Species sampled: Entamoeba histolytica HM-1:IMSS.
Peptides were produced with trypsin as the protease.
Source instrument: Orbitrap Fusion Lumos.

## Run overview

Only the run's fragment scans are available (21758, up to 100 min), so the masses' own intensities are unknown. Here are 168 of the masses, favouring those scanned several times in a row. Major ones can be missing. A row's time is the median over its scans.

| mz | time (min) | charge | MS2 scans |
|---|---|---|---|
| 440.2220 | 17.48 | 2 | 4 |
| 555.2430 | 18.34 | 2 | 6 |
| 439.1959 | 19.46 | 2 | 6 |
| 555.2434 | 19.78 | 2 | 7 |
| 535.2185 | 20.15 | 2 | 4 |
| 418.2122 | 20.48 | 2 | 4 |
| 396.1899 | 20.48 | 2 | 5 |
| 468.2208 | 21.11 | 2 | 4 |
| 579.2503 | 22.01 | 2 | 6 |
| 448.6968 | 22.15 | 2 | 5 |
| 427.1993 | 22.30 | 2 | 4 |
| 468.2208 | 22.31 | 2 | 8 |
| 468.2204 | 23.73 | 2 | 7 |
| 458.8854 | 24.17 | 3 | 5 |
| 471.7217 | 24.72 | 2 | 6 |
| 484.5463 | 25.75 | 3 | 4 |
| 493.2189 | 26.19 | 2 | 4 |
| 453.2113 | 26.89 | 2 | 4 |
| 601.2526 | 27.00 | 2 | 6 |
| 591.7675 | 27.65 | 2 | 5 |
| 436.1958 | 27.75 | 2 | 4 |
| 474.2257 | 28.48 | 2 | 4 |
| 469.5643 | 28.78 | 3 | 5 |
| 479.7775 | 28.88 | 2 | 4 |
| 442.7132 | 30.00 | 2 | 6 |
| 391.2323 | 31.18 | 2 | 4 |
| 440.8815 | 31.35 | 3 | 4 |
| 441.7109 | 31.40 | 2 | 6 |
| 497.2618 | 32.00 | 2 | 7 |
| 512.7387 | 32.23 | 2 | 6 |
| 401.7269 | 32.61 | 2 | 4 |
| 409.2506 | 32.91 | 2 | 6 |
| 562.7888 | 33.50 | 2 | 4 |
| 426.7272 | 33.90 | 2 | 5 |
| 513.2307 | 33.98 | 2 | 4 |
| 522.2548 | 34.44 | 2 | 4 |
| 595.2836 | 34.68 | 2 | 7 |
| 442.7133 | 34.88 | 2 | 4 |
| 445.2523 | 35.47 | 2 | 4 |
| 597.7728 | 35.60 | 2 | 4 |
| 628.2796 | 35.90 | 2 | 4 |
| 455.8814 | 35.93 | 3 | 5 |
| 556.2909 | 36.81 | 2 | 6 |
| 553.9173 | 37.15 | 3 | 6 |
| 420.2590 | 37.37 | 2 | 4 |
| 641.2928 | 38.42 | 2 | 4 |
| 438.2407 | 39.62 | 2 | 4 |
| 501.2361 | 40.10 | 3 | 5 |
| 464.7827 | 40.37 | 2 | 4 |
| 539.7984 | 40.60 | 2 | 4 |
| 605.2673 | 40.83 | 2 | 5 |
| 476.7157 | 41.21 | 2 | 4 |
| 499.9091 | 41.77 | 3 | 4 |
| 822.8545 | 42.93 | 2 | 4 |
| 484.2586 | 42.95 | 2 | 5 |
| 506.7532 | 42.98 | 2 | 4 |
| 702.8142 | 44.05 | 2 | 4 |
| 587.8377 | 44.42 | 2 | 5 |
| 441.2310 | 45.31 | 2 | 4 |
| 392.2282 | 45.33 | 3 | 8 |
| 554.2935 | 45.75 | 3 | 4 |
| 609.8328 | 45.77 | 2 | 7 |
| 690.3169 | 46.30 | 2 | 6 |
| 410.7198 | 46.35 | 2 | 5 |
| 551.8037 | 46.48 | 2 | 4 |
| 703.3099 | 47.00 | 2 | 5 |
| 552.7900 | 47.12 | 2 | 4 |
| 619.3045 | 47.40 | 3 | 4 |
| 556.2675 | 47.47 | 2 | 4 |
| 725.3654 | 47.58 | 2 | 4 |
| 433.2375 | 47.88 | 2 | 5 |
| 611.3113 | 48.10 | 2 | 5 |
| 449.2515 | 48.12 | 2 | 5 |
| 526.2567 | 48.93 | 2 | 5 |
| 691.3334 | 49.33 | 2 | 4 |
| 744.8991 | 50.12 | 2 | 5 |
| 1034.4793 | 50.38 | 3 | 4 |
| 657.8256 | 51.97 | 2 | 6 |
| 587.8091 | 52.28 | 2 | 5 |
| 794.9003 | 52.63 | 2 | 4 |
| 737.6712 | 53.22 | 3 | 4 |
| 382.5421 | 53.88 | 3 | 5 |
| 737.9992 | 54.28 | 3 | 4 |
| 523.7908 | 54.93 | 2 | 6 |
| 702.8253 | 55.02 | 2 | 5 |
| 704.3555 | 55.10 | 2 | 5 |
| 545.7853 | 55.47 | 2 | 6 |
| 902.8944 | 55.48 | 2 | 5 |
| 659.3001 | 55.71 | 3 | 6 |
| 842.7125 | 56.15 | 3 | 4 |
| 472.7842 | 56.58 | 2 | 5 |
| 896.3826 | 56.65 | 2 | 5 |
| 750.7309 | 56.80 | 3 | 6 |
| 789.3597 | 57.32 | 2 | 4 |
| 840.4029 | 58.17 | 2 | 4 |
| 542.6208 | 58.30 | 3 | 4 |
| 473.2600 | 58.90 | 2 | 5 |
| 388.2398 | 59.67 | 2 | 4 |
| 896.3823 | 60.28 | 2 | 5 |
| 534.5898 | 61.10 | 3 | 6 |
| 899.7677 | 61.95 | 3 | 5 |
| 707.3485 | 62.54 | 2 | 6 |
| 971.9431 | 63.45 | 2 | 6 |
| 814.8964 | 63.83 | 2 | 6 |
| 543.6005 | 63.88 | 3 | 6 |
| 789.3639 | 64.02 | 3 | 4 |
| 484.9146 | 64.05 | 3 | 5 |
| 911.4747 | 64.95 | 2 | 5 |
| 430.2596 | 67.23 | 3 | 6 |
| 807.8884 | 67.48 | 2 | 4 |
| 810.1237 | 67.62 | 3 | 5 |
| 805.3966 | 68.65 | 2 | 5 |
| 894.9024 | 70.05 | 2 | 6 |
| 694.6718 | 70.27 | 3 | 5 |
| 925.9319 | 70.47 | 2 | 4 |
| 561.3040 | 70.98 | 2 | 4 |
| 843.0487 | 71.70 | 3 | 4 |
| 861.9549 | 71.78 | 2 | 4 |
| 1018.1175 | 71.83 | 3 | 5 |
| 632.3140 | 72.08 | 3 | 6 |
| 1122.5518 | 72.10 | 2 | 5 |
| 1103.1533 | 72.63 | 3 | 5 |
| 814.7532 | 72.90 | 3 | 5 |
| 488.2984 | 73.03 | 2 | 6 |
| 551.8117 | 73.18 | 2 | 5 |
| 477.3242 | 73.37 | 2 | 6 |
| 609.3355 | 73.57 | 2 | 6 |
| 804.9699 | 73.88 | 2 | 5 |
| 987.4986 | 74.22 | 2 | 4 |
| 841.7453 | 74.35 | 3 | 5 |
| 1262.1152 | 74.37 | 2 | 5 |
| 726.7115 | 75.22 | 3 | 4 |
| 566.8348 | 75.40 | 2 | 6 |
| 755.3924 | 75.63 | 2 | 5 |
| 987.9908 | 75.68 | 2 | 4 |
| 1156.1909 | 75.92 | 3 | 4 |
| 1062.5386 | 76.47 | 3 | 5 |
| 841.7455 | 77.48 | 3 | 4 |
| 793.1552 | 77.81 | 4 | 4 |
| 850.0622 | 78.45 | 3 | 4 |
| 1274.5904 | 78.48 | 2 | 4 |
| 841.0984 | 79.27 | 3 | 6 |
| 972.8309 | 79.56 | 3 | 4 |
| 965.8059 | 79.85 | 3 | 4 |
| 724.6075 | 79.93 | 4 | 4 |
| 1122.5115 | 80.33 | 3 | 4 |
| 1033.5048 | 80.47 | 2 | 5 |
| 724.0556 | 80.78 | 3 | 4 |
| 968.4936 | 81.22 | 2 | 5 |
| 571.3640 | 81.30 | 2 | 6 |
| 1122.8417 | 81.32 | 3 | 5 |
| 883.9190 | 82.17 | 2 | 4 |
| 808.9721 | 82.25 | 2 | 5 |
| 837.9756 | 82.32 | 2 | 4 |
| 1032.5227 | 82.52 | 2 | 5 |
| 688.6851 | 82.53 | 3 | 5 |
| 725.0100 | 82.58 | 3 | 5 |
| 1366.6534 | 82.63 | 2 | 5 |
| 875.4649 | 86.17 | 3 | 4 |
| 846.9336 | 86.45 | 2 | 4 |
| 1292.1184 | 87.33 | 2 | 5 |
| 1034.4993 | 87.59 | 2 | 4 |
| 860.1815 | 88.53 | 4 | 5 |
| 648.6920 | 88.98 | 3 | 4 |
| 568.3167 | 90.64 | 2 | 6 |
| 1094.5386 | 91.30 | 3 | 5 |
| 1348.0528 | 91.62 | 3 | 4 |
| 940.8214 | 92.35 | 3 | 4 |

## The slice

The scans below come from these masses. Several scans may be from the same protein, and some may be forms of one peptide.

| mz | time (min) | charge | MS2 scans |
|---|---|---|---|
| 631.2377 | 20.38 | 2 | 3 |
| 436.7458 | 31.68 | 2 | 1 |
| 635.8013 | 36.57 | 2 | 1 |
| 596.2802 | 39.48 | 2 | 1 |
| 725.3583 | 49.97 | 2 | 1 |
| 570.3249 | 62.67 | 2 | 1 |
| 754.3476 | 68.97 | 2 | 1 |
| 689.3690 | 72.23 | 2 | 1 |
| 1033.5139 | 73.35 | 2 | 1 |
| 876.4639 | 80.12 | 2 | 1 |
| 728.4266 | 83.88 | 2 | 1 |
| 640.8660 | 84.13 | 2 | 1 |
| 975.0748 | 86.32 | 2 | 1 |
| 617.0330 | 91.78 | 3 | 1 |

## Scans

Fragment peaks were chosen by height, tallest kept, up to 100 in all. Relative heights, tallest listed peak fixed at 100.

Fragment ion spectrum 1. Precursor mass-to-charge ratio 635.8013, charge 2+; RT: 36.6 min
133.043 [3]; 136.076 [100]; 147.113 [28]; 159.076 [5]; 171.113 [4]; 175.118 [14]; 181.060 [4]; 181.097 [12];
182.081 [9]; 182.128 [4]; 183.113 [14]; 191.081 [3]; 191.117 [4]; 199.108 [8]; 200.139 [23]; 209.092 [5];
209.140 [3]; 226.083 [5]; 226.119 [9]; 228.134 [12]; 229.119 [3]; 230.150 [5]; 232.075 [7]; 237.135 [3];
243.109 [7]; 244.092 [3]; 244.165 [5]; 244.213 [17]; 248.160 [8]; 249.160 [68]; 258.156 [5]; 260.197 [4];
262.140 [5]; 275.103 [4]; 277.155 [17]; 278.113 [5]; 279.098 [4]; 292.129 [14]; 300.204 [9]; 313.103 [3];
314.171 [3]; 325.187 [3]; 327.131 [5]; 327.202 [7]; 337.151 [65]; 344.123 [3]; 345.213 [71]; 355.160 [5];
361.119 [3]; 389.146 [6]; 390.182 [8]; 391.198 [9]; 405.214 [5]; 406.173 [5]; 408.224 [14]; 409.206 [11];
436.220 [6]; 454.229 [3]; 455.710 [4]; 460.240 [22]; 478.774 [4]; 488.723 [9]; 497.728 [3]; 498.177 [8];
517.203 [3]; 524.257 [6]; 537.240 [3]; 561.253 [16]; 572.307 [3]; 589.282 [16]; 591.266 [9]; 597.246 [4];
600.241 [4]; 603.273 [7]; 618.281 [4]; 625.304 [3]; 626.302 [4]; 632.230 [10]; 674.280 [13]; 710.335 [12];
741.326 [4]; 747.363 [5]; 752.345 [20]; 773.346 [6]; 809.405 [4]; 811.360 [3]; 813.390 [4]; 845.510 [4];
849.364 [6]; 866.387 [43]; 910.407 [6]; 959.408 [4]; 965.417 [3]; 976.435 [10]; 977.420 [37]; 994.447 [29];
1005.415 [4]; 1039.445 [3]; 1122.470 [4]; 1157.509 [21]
Fragment ions:
147.113  y1 +K
248.160  y2 +T
345.213  y3 +P
460.240  y4 +D
589.282  y5 +E
752.345  y6 +Y
866.387  y7 +N
994.447  y8 +Q
497.728  y8++
1157.509  y9 +Y
277.155  b2 +IY
405.214  b3 +Q
811.360  b6 +NYE
230.150  y2-H2O
327.202  y3-H2O
849.364  y7-NH3
976.435  y8-H2O
977.420  y8-NH3
488.723  y8-H2O++
249.160  a2
171.113  internal PT-CO
181.097  internal PT-H2O
199.108  internal PT
243.109  internal QN
278.113  internal NY
292.129  internal YQ
406.173  internal YQN
136.076  immonium Y
Interpretation: IYQNYEDPTK (prob. 99%)

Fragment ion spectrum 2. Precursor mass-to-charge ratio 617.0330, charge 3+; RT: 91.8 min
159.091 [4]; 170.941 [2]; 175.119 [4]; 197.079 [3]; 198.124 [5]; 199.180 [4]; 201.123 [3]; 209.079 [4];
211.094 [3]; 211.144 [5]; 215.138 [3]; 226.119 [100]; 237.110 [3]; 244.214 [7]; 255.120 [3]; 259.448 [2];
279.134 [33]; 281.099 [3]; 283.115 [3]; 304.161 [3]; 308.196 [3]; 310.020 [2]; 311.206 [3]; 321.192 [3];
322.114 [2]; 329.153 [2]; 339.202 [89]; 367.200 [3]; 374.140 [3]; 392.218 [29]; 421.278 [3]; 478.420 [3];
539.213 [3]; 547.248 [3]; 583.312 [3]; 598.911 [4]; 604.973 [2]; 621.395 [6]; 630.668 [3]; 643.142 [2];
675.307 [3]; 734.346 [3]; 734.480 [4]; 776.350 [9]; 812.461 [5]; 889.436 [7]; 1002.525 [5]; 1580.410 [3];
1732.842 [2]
Fragment ions:
175.119  y1 +R
304.161  y2 +E
547.248  y4 +QD
675.307  y5 +Q
776.350  y6 +T
889.436  y7 +L
1002.525  y8 +L
421.278  b4
734.480  b7 +IIS
329.153  y5-H2O++
199.180  a2
Interpretation: ILPPIISILLTQQDER (prob. 90%)

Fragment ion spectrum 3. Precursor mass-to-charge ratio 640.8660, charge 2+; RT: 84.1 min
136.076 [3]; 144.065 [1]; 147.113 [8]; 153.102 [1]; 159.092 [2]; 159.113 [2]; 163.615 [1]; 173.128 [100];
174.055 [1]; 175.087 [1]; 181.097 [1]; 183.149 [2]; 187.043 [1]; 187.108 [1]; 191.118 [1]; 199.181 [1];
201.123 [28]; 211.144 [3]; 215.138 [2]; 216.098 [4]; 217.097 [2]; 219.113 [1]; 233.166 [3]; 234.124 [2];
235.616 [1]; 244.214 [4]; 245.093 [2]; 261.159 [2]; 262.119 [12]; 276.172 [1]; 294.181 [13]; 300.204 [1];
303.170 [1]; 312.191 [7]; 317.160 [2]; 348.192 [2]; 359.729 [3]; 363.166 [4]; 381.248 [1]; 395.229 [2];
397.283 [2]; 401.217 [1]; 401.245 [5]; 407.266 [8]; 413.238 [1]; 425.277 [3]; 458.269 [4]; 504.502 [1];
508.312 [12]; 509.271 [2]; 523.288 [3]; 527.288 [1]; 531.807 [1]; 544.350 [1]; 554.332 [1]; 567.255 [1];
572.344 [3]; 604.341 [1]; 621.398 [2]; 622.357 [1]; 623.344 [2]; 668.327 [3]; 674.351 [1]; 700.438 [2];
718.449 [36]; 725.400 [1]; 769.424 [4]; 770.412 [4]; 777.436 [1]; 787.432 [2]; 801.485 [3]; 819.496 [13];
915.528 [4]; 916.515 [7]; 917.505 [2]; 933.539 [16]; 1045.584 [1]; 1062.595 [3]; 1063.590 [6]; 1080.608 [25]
Fragment ions:
147.113  y1 +K
294.181  y2 +F
407.266  y3 +L
508.312  y4 +T
621.398  y5 +L
718.449  y6 +P
359.729  y6++
819.496  y7 +T
933.539  y8 +N
1080.608  y9 +F
201.123  b2 +SI
348.192  b3 +F
276.172  y2-H2O
700.438  y6-H2O
801.485  y7-H2O
401.245  y7-H2O++
915.528  y8-H2O
916.515  y8-NH3
458.269  y8-H2O++
1062.595  y9-H2O
1063.590  y9-NH3
531.807  y9-H2O++
173.128  a2
183.149  internal PL-CO
211.144  internal PL
215.138  internal LT
216.098  internal NT
233.166  internal IF-CO
234.124  internal FN-CO
261.159  internal IF
262.119  internal FN
312.191  internal TPL
363.166  internal FNT
413.238  internal TPLT
425.277  internal PLTL
572.344  internal PLTLF
Interpretation: SIFNTPLTLFK (prob. 99%)

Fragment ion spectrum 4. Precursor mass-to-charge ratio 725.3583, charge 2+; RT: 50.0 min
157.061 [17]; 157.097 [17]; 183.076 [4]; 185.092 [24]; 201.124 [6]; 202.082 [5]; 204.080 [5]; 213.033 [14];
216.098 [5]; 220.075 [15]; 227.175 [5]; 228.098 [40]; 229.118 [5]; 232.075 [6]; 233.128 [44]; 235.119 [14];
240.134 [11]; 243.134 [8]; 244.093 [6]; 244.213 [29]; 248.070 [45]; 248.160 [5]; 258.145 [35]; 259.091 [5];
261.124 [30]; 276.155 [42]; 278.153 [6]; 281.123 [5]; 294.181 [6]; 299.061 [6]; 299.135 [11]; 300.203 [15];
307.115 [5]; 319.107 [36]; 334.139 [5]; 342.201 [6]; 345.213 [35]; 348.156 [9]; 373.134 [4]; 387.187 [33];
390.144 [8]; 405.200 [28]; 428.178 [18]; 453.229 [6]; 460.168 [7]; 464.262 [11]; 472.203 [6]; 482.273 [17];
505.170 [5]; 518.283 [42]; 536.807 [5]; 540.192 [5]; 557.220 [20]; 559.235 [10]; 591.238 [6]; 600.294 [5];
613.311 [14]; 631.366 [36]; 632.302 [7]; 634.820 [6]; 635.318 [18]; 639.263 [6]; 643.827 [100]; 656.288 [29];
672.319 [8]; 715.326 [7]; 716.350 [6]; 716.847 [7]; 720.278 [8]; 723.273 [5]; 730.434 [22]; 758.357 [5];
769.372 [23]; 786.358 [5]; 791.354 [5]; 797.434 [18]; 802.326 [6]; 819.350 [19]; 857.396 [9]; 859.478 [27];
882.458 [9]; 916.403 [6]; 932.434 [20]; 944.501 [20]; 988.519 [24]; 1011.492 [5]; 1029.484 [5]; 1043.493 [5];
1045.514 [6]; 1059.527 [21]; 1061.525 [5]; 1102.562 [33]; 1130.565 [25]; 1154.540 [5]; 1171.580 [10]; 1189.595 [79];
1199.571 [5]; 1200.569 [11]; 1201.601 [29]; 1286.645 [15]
Fragment ions:
276.155  y2 +EK
405.200  y3 +E
518.283  y4 +I
631.366  y5 +I
730.434  y6 +V
859.478  y7 +E
988.519  y8 +E
1102.562  y9 +N
1189.595  y10 +S
1286.645  y11 +P
643.827  y11++
261.124  b2 +YP
348.156  b3 +S
591.238  b5 +NE
720.278  b6 +E
819.350  b7 +V
932.434  b8 +I
1045.514  b9 +I
258.145  y2-H2O
387.187  y3-H2O
1171.580  y10-H2O
634.820  y11-H2O++
635.318  y11-NH3++
802.326  b7-NH3
233.128  a2
791.354  a7
716.350  precursor-H2O++
716.847  precursor-NH3++
157.097  internal PS-CO
185.092  internal PS
201.124  internal EV-CO
202.082  internal SN
216.098  internal NE-CO
227.175  internal II
229.118  internal EV
243.134  internal IE
244.093  internal NE
259.091  internal EE
281.123  internal PSN-H2O
299.135  internal PSN
342.201  internal EVI
373.134  internal NEE
428.178  internal PSNE
460.168  internal SNEE
472.203  internal NEEV
557.220  internal PSNEE
656.288  internal PSNEEV
Interpretation: YPSNEEVIIEEK (prob. 99%)

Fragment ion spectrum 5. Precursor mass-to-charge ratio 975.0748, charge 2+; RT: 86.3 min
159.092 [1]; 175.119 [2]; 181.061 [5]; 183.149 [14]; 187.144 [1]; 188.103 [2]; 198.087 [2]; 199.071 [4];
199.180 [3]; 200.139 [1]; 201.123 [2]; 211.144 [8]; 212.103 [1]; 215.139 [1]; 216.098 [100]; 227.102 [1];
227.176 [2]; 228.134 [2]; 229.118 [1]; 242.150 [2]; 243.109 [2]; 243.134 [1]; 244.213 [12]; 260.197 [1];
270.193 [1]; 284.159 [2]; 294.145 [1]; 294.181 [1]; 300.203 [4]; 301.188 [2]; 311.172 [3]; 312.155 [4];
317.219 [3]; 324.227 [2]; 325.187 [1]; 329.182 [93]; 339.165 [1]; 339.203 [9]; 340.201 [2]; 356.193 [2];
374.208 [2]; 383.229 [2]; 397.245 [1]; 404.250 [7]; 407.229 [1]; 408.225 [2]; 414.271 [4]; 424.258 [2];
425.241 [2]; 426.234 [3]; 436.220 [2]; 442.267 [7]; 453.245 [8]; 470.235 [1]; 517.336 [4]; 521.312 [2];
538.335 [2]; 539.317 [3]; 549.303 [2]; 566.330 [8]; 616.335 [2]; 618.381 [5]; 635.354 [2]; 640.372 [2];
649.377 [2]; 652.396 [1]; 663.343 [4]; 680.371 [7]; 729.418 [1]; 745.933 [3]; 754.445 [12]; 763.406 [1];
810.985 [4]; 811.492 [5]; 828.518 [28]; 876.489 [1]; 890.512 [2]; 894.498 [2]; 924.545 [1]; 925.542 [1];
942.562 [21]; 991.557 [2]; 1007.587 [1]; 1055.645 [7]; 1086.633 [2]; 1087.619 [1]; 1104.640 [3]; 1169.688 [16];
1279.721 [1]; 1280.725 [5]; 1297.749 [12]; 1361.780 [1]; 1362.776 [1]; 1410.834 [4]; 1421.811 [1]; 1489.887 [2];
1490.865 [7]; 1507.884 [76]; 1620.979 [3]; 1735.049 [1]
Fragment ions:
260.197  y2 +LK
317.219  y3 +G
404.250  y4 +S
517.336  y5 +L
618.381  y6 +T
828.518  y8 +PL
942.562  y9 +N
1055.645  y10 +I
1169.688  y11 +N
1297.749  y12 +Q
649.377  y12++
1410.834  y13 +I
1507.884  y14 +P
754.445  y14++
1620.979  y15 +L
810.985  y15++
216.098  b2 +SQ
329.182  b3 +L
442.267  b4 +L
539.317  b5 +P
652.396  b6 +I
894.498  b8 +QN
1007.587  b9 +I
811.492  y8-NH3
924.545  y9-H2O
925.542  y9-NH3
1280.725  y12-NH3
640.372  y12-H2O++
1490.865  y14-NH3
745.933  y14-NH3++
198.087  b2-H2O
199.071  b2-NH3
311.172  b3-H2O
312.155  b3-NH3
424.258  b4-H2O
425.241  b4-NH3
521.312  b5-H2O
876.489  b8-H2O
188.103  a2
301.188  a3
414.271  a4
183.149  internal LP-CO
187.144  internal LT-CO
199.180  internal LL-CO
200.139  internal NI-CO
201.123  internal LS
211.144  internal LP
212.103  internal NP
215.139  internal LT
227.176  internal LL
228.134  internal NI
242.150  internal QL
243.109  internal QN
324.227  internal LLP
325.187  internal INP
339.203  internal PIQ
356.193  internal IQN
426.234  internal NPLT
453.245  internal PIQN
470.235  internal QNIN
566.330  internal PIQNI
680.371  internal PIQNIN
Interpretation: SQLLPIQNINPLTLSGLK (prob. 99%)

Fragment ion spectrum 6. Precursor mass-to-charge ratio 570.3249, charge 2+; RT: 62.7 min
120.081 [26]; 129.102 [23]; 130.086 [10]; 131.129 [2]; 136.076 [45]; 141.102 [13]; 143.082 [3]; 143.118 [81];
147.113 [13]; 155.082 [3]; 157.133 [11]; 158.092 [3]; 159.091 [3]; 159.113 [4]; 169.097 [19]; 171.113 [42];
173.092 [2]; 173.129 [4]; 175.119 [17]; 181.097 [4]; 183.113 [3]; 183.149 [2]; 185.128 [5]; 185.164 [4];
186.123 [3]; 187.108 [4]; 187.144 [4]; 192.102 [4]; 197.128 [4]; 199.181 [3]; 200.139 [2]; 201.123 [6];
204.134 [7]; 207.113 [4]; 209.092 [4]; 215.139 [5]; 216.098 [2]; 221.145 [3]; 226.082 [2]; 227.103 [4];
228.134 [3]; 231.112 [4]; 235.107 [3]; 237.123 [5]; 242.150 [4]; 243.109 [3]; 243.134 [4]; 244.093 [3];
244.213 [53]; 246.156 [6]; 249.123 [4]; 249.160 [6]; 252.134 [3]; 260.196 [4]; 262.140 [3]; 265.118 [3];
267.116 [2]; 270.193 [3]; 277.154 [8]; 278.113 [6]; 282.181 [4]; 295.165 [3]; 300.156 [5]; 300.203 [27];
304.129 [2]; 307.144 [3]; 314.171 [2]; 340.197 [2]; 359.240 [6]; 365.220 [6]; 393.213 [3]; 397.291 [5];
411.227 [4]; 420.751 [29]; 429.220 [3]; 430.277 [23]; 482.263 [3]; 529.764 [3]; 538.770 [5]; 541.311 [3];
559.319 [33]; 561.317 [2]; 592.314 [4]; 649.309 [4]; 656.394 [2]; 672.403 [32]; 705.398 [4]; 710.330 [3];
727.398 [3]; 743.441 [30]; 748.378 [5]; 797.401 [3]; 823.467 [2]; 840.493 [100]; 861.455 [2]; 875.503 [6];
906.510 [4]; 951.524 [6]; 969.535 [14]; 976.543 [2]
Fragment ions:
175.119  y1 +R
246.156  y2 +A
359.240  y3 +I
430.277  y4 +A
559.319  y5 +E
672.403  y6 +L
743.441  y7 +A
840.493  y8 +P
420.751  y8++
969.535  y9 +E
171.113  b2 +GI
300.156  b3 +E
158.092  y1-NH3
541.311  y5-H2O
823.467  y8-NH3
951.524  y9-H2O
143.118  a2
561.317  precursor-H2O++
141.102  internal PA-CO
157.133  internal AL-CO
169.097  internal PA
185.128  internal AL
209.092  internal EP-H2O
215.139  internal IE-CO
227.103  internal EP
243.134  internal IE
282.181  internal PAL
314.171  internal ALE
411.227  internal IEPA
482.263  internal PALEA
Interpretation: GIEPALEAIAR (prob. 99%)

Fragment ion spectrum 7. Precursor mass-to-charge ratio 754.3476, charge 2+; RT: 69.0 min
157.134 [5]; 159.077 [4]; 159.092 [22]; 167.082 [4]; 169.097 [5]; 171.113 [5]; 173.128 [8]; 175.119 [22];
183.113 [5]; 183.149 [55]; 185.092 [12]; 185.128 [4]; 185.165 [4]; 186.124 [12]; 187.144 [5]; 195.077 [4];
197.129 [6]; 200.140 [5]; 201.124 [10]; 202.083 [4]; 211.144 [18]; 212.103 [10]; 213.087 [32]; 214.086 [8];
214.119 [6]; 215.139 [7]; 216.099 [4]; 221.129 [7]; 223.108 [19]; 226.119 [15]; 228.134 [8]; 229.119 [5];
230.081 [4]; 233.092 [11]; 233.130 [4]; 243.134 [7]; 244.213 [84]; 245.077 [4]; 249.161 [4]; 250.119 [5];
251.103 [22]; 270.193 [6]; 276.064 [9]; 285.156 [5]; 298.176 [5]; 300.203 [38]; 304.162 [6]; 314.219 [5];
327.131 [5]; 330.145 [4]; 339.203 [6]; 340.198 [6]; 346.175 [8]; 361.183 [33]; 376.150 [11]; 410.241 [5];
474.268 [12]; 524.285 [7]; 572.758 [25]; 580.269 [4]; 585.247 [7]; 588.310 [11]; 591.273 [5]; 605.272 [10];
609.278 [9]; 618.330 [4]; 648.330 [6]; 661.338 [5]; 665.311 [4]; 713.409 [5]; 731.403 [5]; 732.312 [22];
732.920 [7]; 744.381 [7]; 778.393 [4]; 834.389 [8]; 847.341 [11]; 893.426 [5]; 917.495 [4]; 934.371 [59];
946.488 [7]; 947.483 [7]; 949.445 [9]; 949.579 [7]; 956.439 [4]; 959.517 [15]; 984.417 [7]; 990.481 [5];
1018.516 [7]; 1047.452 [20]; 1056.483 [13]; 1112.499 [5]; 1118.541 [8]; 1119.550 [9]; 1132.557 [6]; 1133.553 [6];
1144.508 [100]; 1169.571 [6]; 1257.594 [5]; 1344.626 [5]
Fragment ions:
175.119  y1 +R
585.247  y4 +SC[+57.0215]Y
732.312  y5 +F
847.341  y6 +D
934.371  y7 +S
1047.452  y8 +I
1144.508  y9 +P
572.758  y9++
1257.594  y10 +I
1344.626  y11 +S
251.103  b2 +YS
233.092  b2-H2O
346.175  b3-H2O
223.108  a2
298.176  internal SIP
Interpretation: YSIPISDFSC[+57.0215]YR (prob. 99%)

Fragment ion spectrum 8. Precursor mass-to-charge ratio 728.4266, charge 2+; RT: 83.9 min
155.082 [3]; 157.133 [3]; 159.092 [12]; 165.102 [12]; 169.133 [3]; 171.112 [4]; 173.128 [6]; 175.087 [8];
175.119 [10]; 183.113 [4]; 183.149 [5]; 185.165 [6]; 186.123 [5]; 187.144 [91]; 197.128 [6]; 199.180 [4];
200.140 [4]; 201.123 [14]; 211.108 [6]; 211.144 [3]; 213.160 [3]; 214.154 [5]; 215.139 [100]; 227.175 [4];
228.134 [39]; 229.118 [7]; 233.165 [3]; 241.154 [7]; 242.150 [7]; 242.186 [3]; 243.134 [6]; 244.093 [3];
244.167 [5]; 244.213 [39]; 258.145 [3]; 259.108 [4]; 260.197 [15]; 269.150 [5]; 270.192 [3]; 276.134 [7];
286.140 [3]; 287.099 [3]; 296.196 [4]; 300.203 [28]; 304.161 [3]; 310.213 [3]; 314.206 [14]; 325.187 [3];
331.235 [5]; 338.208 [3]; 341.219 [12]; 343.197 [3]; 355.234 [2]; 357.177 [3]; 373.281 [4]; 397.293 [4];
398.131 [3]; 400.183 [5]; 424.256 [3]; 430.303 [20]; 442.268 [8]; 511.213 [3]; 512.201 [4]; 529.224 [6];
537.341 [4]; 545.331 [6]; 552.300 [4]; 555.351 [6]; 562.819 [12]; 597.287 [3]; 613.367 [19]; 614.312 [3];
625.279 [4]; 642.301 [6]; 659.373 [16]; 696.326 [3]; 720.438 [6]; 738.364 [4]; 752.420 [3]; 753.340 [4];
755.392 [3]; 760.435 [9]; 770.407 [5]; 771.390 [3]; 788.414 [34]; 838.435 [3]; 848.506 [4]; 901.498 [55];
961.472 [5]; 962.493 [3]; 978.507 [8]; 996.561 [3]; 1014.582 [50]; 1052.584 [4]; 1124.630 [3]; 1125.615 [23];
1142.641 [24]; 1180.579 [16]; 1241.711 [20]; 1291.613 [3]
Fragment ions:
260.197  y2 +IK
373.281  y3 +I
430.303  y4 +G
545.331  y5 +D
659.373  y6 +N
788.414  y7 +E
901.498  y8 +L
1014.582  y9 +L
1142.641  y10 +Q
1241.711  y11 +V
215.139  b2 +TL
314.206  b3 +V
442.268  b4 +Q
555.351  b5 +L
242.186  y2-H2O
770.407  y7-H2O
771.390  y7-NH3
1124.630  y10-H2O
1125.615  y10-NH3
562.819  y10-H2O++
197.128  b2-H2O
296.196  b3-H2O
424.256  b4-H2O
537.341  b5-H2O
187.144  a2
171.112  internal GI
185.165  internal LV-CO
199.180  internal LL-CO
200.140  internal VQ-CO
213.160  internal LV
214.154  internal QL-CO
227.175  internal LL
228.134  internal VQ
242.150  internal QL
243.134  internal LE
244.093  internal EN
286.140  internal DGI
287.099  internal NDG
341.219  internal LVQ
355.234  internal QLL
357.177  internal LEN
400.183  internal NDGI
Interpretation: TLVQLLENDGIIK (prob. 99%)

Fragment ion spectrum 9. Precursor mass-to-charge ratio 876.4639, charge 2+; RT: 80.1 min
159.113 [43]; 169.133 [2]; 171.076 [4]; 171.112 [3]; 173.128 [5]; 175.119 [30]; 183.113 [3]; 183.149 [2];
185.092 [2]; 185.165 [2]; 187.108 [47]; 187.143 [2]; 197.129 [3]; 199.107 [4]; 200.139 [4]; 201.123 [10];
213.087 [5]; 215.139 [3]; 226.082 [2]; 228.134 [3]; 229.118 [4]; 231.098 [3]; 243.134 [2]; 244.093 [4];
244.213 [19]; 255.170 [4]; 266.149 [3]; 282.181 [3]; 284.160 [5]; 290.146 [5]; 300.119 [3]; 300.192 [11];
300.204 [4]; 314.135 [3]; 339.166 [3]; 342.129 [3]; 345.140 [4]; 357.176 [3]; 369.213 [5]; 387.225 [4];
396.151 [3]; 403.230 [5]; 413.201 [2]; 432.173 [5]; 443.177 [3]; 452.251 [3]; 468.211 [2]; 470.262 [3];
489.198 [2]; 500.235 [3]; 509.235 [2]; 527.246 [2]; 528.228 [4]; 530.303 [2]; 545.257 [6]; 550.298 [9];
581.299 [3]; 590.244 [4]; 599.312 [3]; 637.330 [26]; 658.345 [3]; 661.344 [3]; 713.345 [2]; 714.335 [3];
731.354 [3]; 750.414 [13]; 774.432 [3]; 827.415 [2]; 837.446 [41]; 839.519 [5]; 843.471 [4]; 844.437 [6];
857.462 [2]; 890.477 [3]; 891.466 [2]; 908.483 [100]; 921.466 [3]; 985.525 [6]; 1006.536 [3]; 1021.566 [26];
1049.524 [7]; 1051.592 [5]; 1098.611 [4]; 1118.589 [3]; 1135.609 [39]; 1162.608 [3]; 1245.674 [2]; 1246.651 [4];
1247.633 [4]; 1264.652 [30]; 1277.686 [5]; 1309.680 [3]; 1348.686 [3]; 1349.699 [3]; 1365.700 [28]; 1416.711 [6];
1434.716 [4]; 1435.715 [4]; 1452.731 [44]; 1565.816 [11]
Fragment ions:
175.119  y1 +R
290.146  y2 +D
403.230  y3 +L
550.298  y4 +F
637.330  y5 +S
750.414  y6 +L
837.446  y7 +S
908.483  y8 +A
1021.566  y9 +I
1135.609  y10 +N
1264.652  y11 +E
1365.700  y12 +T
1452.731  y13 +S
1565.816  y14 +L
187.108  b2 +SV
300.192  b3 +L
387.225  b4 +S
731.354  b7 +TEN
844.437  b8 +I
1349.699  b13
890.477  y8-H2O
1118.589  y10-NH3
1246.651  y11-H2O
1247.633  y11-NH3
1434.716  y13-H2O
1435.715  y13-NH3
282.181  b3-H2O
369.213  b4-H2O
470.262  b5-H2O
713.345  b7-H2O
714.335  b7-NH3
827.415  b8-NH3
159.113  a2
173.128  internal LS-CO
183.113  internal LS-H2O
200.139  internal NI-CO
201.123  internal LS
213.087  internal TE-H2O
226.082  internal EN-H2O
228.134  internal NI
229.118  internal LD
231.098  internal TE
244.093  internal EN
339.166  internal ENI-H2O
345.140  internal TEN
357.176  internal ENI
432.173  internal STEN
Interpretation: SVLSTENIASLSFLDR (prob. 99%)

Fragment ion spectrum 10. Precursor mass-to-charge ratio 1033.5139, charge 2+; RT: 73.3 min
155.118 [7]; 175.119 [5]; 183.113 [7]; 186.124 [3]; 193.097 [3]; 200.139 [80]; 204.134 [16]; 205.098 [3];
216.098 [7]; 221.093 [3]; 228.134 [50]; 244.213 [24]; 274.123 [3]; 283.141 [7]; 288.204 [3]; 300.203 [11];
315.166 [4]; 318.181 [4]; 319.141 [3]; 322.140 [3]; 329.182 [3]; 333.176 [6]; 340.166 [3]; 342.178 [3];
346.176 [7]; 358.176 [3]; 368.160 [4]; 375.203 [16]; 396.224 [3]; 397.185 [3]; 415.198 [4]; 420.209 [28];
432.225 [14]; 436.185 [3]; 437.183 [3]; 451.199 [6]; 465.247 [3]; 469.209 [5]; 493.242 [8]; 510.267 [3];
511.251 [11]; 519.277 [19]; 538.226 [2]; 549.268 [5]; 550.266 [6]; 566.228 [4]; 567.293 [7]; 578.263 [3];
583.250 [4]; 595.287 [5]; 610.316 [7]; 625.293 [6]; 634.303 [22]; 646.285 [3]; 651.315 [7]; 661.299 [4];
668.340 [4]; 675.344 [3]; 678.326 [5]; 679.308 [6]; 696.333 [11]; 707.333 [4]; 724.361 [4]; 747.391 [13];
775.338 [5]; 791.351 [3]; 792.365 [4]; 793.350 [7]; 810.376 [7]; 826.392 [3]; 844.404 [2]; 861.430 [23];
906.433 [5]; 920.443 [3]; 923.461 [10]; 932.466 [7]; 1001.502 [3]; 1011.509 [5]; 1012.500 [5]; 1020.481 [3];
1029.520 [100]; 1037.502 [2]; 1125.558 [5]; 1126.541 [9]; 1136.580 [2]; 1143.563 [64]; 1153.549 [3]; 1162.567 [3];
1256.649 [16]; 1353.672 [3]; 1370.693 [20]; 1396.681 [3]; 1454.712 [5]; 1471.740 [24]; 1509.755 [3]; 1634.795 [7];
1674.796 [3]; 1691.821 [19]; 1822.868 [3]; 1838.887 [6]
Fragment ions:
204.134  y2 +GK
333.176  y3 +E
420.209  y4 +S
519.277  y5 +V
634.303  y6 +D
747.391  y7 +L
861.430  y8 +N
932.466  y9 +A
1029.520  y10 +P
1143.563  y11 +N
1256.649  y12 +I
1370.693  y13 +N
1471.740  y14 +T
1634.795  y15 +Y
1691.821  y16 +G
1838.887  y17 +F
228.134  b2 +NI
375.203  b3 +F
432.225  b4 +G
595.287  b5 +Y
696.333  b6 +T
810.376  b7 +N
923.461  b8 +I
1037.502  b9 +N
186.124  y2-H2O
315.166  y3-H2O
844.404  y8-NH3
1011.509  y10-H2O
1012.500  y10-NH3
1125.558  y11-H2O
1126.541  y11-NH3
1353.672  y13-NH3
1454.712  y14-NH3
1674.796  y16-NH3
358.176  b3-NH3
415.198  b4-NH3
578.263  b5-NH3
678.326  b6-H2O
679.308  b6-NH3
792.365  b7-H2O
793.350  b7-NH3
906.433  b8-NH3
1020.481  b9-NH3
200.139  a2
567.293  a5
668.340  a6
193.097  internal GY-CO
205.098  internal FG
216.098  internal TN
221.093  internal GY
283.141  internal NPA
318.181  internal IFG
322.140  internal GYT
329.182  internal TNI
342.178  internal NIN
368.160  internal FGY
396.224  internal INPA
397.185  internal NPAN
436.185  internal GYTN
469.209  internal FGYT
511.251  internal PANLD
610.316  internal PANLDV
Interpretation: NIFGYTNINPANLDVSEGK (prob. 99%)

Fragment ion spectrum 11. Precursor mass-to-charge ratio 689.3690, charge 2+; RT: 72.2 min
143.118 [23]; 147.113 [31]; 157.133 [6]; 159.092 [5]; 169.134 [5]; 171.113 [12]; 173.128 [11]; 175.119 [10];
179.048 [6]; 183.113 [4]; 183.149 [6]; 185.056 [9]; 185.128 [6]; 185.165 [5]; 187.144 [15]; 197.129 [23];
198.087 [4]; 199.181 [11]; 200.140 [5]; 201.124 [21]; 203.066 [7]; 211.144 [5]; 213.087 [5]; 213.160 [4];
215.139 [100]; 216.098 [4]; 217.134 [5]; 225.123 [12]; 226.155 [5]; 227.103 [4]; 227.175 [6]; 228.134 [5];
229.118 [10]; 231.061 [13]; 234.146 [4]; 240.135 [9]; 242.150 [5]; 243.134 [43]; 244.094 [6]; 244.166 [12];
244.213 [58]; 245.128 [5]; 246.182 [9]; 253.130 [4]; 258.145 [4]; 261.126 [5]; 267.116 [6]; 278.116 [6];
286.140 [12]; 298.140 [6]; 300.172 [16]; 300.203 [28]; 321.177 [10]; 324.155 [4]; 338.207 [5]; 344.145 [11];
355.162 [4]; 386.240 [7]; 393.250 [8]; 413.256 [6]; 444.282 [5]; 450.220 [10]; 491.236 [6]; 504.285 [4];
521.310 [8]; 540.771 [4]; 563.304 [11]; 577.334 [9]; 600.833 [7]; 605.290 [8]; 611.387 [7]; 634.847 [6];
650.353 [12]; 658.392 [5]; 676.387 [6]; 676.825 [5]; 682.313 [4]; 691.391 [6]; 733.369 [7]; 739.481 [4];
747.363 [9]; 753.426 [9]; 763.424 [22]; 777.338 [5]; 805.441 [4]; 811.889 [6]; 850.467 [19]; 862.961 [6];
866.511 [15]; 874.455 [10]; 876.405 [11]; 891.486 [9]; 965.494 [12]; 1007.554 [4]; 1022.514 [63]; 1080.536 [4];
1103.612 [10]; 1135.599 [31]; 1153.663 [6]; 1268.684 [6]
Fragment ions:
147.113  y1 +K
246.182  y2 +V
393.250  y3 +F
521.310  y4 +Q
650.353  y5 +E
850.467  y7 +SL
965.494  y8 +D
1022.514  y9 +G
1135.599  y10 +I
243.134  b2 +EI
504.285  y4-NH3
225.123  b2-H2O
338.207  b3-H2O
215.139  a2
286.140  internal IGD
Interpretation: EIIGDSLEQFVK (prob. 99%)

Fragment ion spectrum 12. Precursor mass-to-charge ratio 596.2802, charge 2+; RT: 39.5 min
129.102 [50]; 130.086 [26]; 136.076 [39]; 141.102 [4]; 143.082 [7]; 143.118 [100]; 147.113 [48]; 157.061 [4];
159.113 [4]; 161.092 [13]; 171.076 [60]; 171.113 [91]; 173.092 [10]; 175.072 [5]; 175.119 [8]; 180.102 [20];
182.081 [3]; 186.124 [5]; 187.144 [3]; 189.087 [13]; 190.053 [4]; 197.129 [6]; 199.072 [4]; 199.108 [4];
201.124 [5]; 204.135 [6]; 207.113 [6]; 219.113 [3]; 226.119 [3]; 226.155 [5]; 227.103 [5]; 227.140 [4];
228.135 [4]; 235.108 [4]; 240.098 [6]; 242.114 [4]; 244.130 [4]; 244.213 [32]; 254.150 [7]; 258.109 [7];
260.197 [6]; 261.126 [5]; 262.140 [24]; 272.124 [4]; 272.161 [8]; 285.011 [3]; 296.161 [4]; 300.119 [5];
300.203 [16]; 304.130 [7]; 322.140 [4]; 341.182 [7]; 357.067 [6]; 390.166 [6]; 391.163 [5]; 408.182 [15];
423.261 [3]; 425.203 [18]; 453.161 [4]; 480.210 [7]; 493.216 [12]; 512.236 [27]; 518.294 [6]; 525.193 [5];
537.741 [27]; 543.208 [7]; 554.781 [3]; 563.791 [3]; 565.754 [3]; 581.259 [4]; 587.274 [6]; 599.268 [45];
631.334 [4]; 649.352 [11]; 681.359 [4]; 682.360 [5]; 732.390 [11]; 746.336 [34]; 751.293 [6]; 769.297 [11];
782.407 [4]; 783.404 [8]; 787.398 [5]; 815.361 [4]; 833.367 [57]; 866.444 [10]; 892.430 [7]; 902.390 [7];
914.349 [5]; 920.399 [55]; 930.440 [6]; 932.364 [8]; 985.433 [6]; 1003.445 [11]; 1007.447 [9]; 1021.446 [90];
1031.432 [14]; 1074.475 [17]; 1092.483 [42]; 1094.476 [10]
Fragment ions:
147.113  y1 +K
262.140  y2 +D
425.203  y3 +Y
512.236  y4 +S
599.268  y5 +S
746.336  y6 +F
833.367  y7 +S
920.399  y8 +S
1021.446  y9 +T
1092.483  y10 +A
171.113  b2 +VA
272.161  b3 +T
129.102  y1-H2O
130.086  y1-NH3
244.130  y2-H2O
581.259  y5-H2O
815.361  y7-H2O
902.390  y8-H2O
1003.445  y9-H2O
1074.475  y10-H2O
537.741  y10-H2O++
254.150  b3-H2O
341.182  b4-H2O
143.118  a2
587.274  precursor-H2O++
157.061  internal SS-H2O
161.092  internal TS-CO
171.076  internal TS-H2O
173.092  internal AT
175.072  internal SS
189.087  internal TS
207.113  internal SF-CO
235.108  internal SF
304.130  internal SSF-H2O
322.140  internal SSF
453.161  internal SSYD
136.076  immonium Y
Interpretation: VATSSFSSYDK (prob. 99%)

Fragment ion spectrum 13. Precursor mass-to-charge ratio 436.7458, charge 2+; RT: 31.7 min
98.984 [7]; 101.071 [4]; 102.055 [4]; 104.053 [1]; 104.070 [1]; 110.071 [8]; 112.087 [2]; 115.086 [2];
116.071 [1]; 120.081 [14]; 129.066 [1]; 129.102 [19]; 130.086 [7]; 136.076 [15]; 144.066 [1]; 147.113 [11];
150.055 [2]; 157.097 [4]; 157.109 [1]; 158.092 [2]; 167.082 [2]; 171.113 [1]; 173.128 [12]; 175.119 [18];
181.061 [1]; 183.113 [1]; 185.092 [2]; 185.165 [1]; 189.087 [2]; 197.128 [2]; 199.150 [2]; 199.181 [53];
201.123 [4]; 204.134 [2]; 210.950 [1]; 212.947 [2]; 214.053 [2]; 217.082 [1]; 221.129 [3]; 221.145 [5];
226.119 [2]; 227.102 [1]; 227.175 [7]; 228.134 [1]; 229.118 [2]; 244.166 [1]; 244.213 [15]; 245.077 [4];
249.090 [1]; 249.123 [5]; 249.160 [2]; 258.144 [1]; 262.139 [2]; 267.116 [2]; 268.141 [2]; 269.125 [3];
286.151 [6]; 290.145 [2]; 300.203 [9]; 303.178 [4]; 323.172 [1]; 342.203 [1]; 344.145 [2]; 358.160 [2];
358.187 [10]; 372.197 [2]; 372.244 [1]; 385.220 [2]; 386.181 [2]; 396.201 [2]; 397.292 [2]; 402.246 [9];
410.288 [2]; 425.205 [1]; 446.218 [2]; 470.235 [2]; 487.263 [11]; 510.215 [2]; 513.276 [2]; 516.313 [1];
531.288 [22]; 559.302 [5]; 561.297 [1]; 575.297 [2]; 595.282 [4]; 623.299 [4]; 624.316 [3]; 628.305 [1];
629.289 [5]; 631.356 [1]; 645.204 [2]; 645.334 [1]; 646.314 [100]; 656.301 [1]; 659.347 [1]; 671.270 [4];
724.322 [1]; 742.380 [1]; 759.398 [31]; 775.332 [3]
Fragment ions:
175.119  y1 +R
303.178  y2 +Q
402.246  y3 +V
531.288  y4 +E
646.314  y5 +D
759.398  y6 +I
227.175  b2 +II
342.203  b3 +D
157.109  y1-H2O
158.092  y1-NH3
286.151  y2-NH3
385.220  y3-NH3
513.276  y4-H2O
628.305  y5-H2O
629.289  y5-NH3
199.181  a2
201.123  internal ID-CO
217.082  internal DE-CO
228.134  internal VQ
229.118  internal ID
245.077  internal DE
344.145  internal DEV
358.160  internal IDE
101.071  immonium Q
102.055  immonium E
112.087  immonium R-NH3
Interpretation: IIDEVQR (prob. 99%)

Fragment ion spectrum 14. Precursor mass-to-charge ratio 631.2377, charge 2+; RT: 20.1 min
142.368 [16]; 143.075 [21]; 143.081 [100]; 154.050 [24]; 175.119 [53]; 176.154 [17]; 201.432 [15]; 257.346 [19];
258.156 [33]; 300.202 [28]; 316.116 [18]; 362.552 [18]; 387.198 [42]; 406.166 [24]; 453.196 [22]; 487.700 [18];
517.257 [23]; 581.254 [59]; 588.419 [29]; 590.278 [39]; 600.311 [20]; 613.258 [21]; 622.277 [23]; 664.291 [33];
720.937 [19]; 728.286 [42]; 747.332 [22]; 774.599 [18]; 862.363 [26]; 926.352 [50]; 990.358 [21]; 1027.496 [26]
Fragment ions: none made
Interpretation: unidentified

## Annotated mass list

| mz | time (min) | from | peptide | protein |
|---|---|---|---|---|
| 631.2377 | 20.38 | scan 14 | unknown | - |
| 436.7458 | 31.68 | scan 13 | IIDEVQR | Cell surface protease gp63, putative (C4M7M4) |
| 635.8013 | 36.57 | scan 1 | IYQNYEDPTK | Cell surface protease gp63, putative (C4M7M4) |
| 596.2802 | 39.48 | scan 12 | VATSSFSSYDK | Uncharacterized protein (C4M3T8) |
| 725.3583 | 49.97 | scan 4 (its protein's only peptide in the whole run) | YPSNEEVIIEEK | EamA domain-containing protein (C4LXI1) (rests on one peptide) |
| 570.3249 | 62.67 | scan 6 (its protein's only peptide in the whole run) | GIEPALEAIAR | 60S ribosomal protein L40, putative (C4LV09) (rests on one peptide) |
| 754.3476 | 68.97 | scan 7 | YSIPISDFSC[+57.0215]YR | Cell surface protease gp63, putative (C4M7M4) |
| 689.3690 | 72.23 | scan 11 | EIIGDSLEQFVK | Uncharacterized protein (C4M3T8) |
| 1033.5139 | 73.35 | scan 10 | NIFGYTNINPANLDVSEGK | Cell surface protease gp63, putative (C4M7M4) |
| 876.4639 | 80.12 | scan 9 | SVLSTENIASLSFLDR | Cell surface protease gp63, putative (C4M7M4) |
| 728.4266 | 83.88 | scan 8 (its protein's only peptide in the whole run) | TLVQLLENDGIIK | 3'-5' exonuclease domain-containing protein (C4LT37) (rests on one peptide) |
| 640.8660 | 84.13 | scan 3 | SIFNTPLTLFK | Uncharacterized protein (C4M3T8) |
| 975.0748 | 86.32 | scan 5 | SQLLPIQNINPLTLSGLK | Uncharacterized protein (C4M3T8) |
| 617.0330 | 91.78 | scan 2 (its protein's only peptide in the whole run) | ILPPIISILLTQQDER | Dopey domain protein, putative (C4LXK6) (rests on one peptide) |

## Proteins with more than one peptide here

- Scans 1, 7, 9, 10 and 13: 5 peptides of Cell surface protease gp63, putative (EHI_200230, C4M7M4). These scans cover residues 91-97, 178-196, 367-376, 401-416 and 434-445 of its 643 residues.
- Scans 3, 5, 11 and 12: 4 peptides of Uncharacterized protein (EHI_163570, C4M3T8). These scans cover residues 104-115, 250-260, 289-306 and 361-371 of its 380 residues.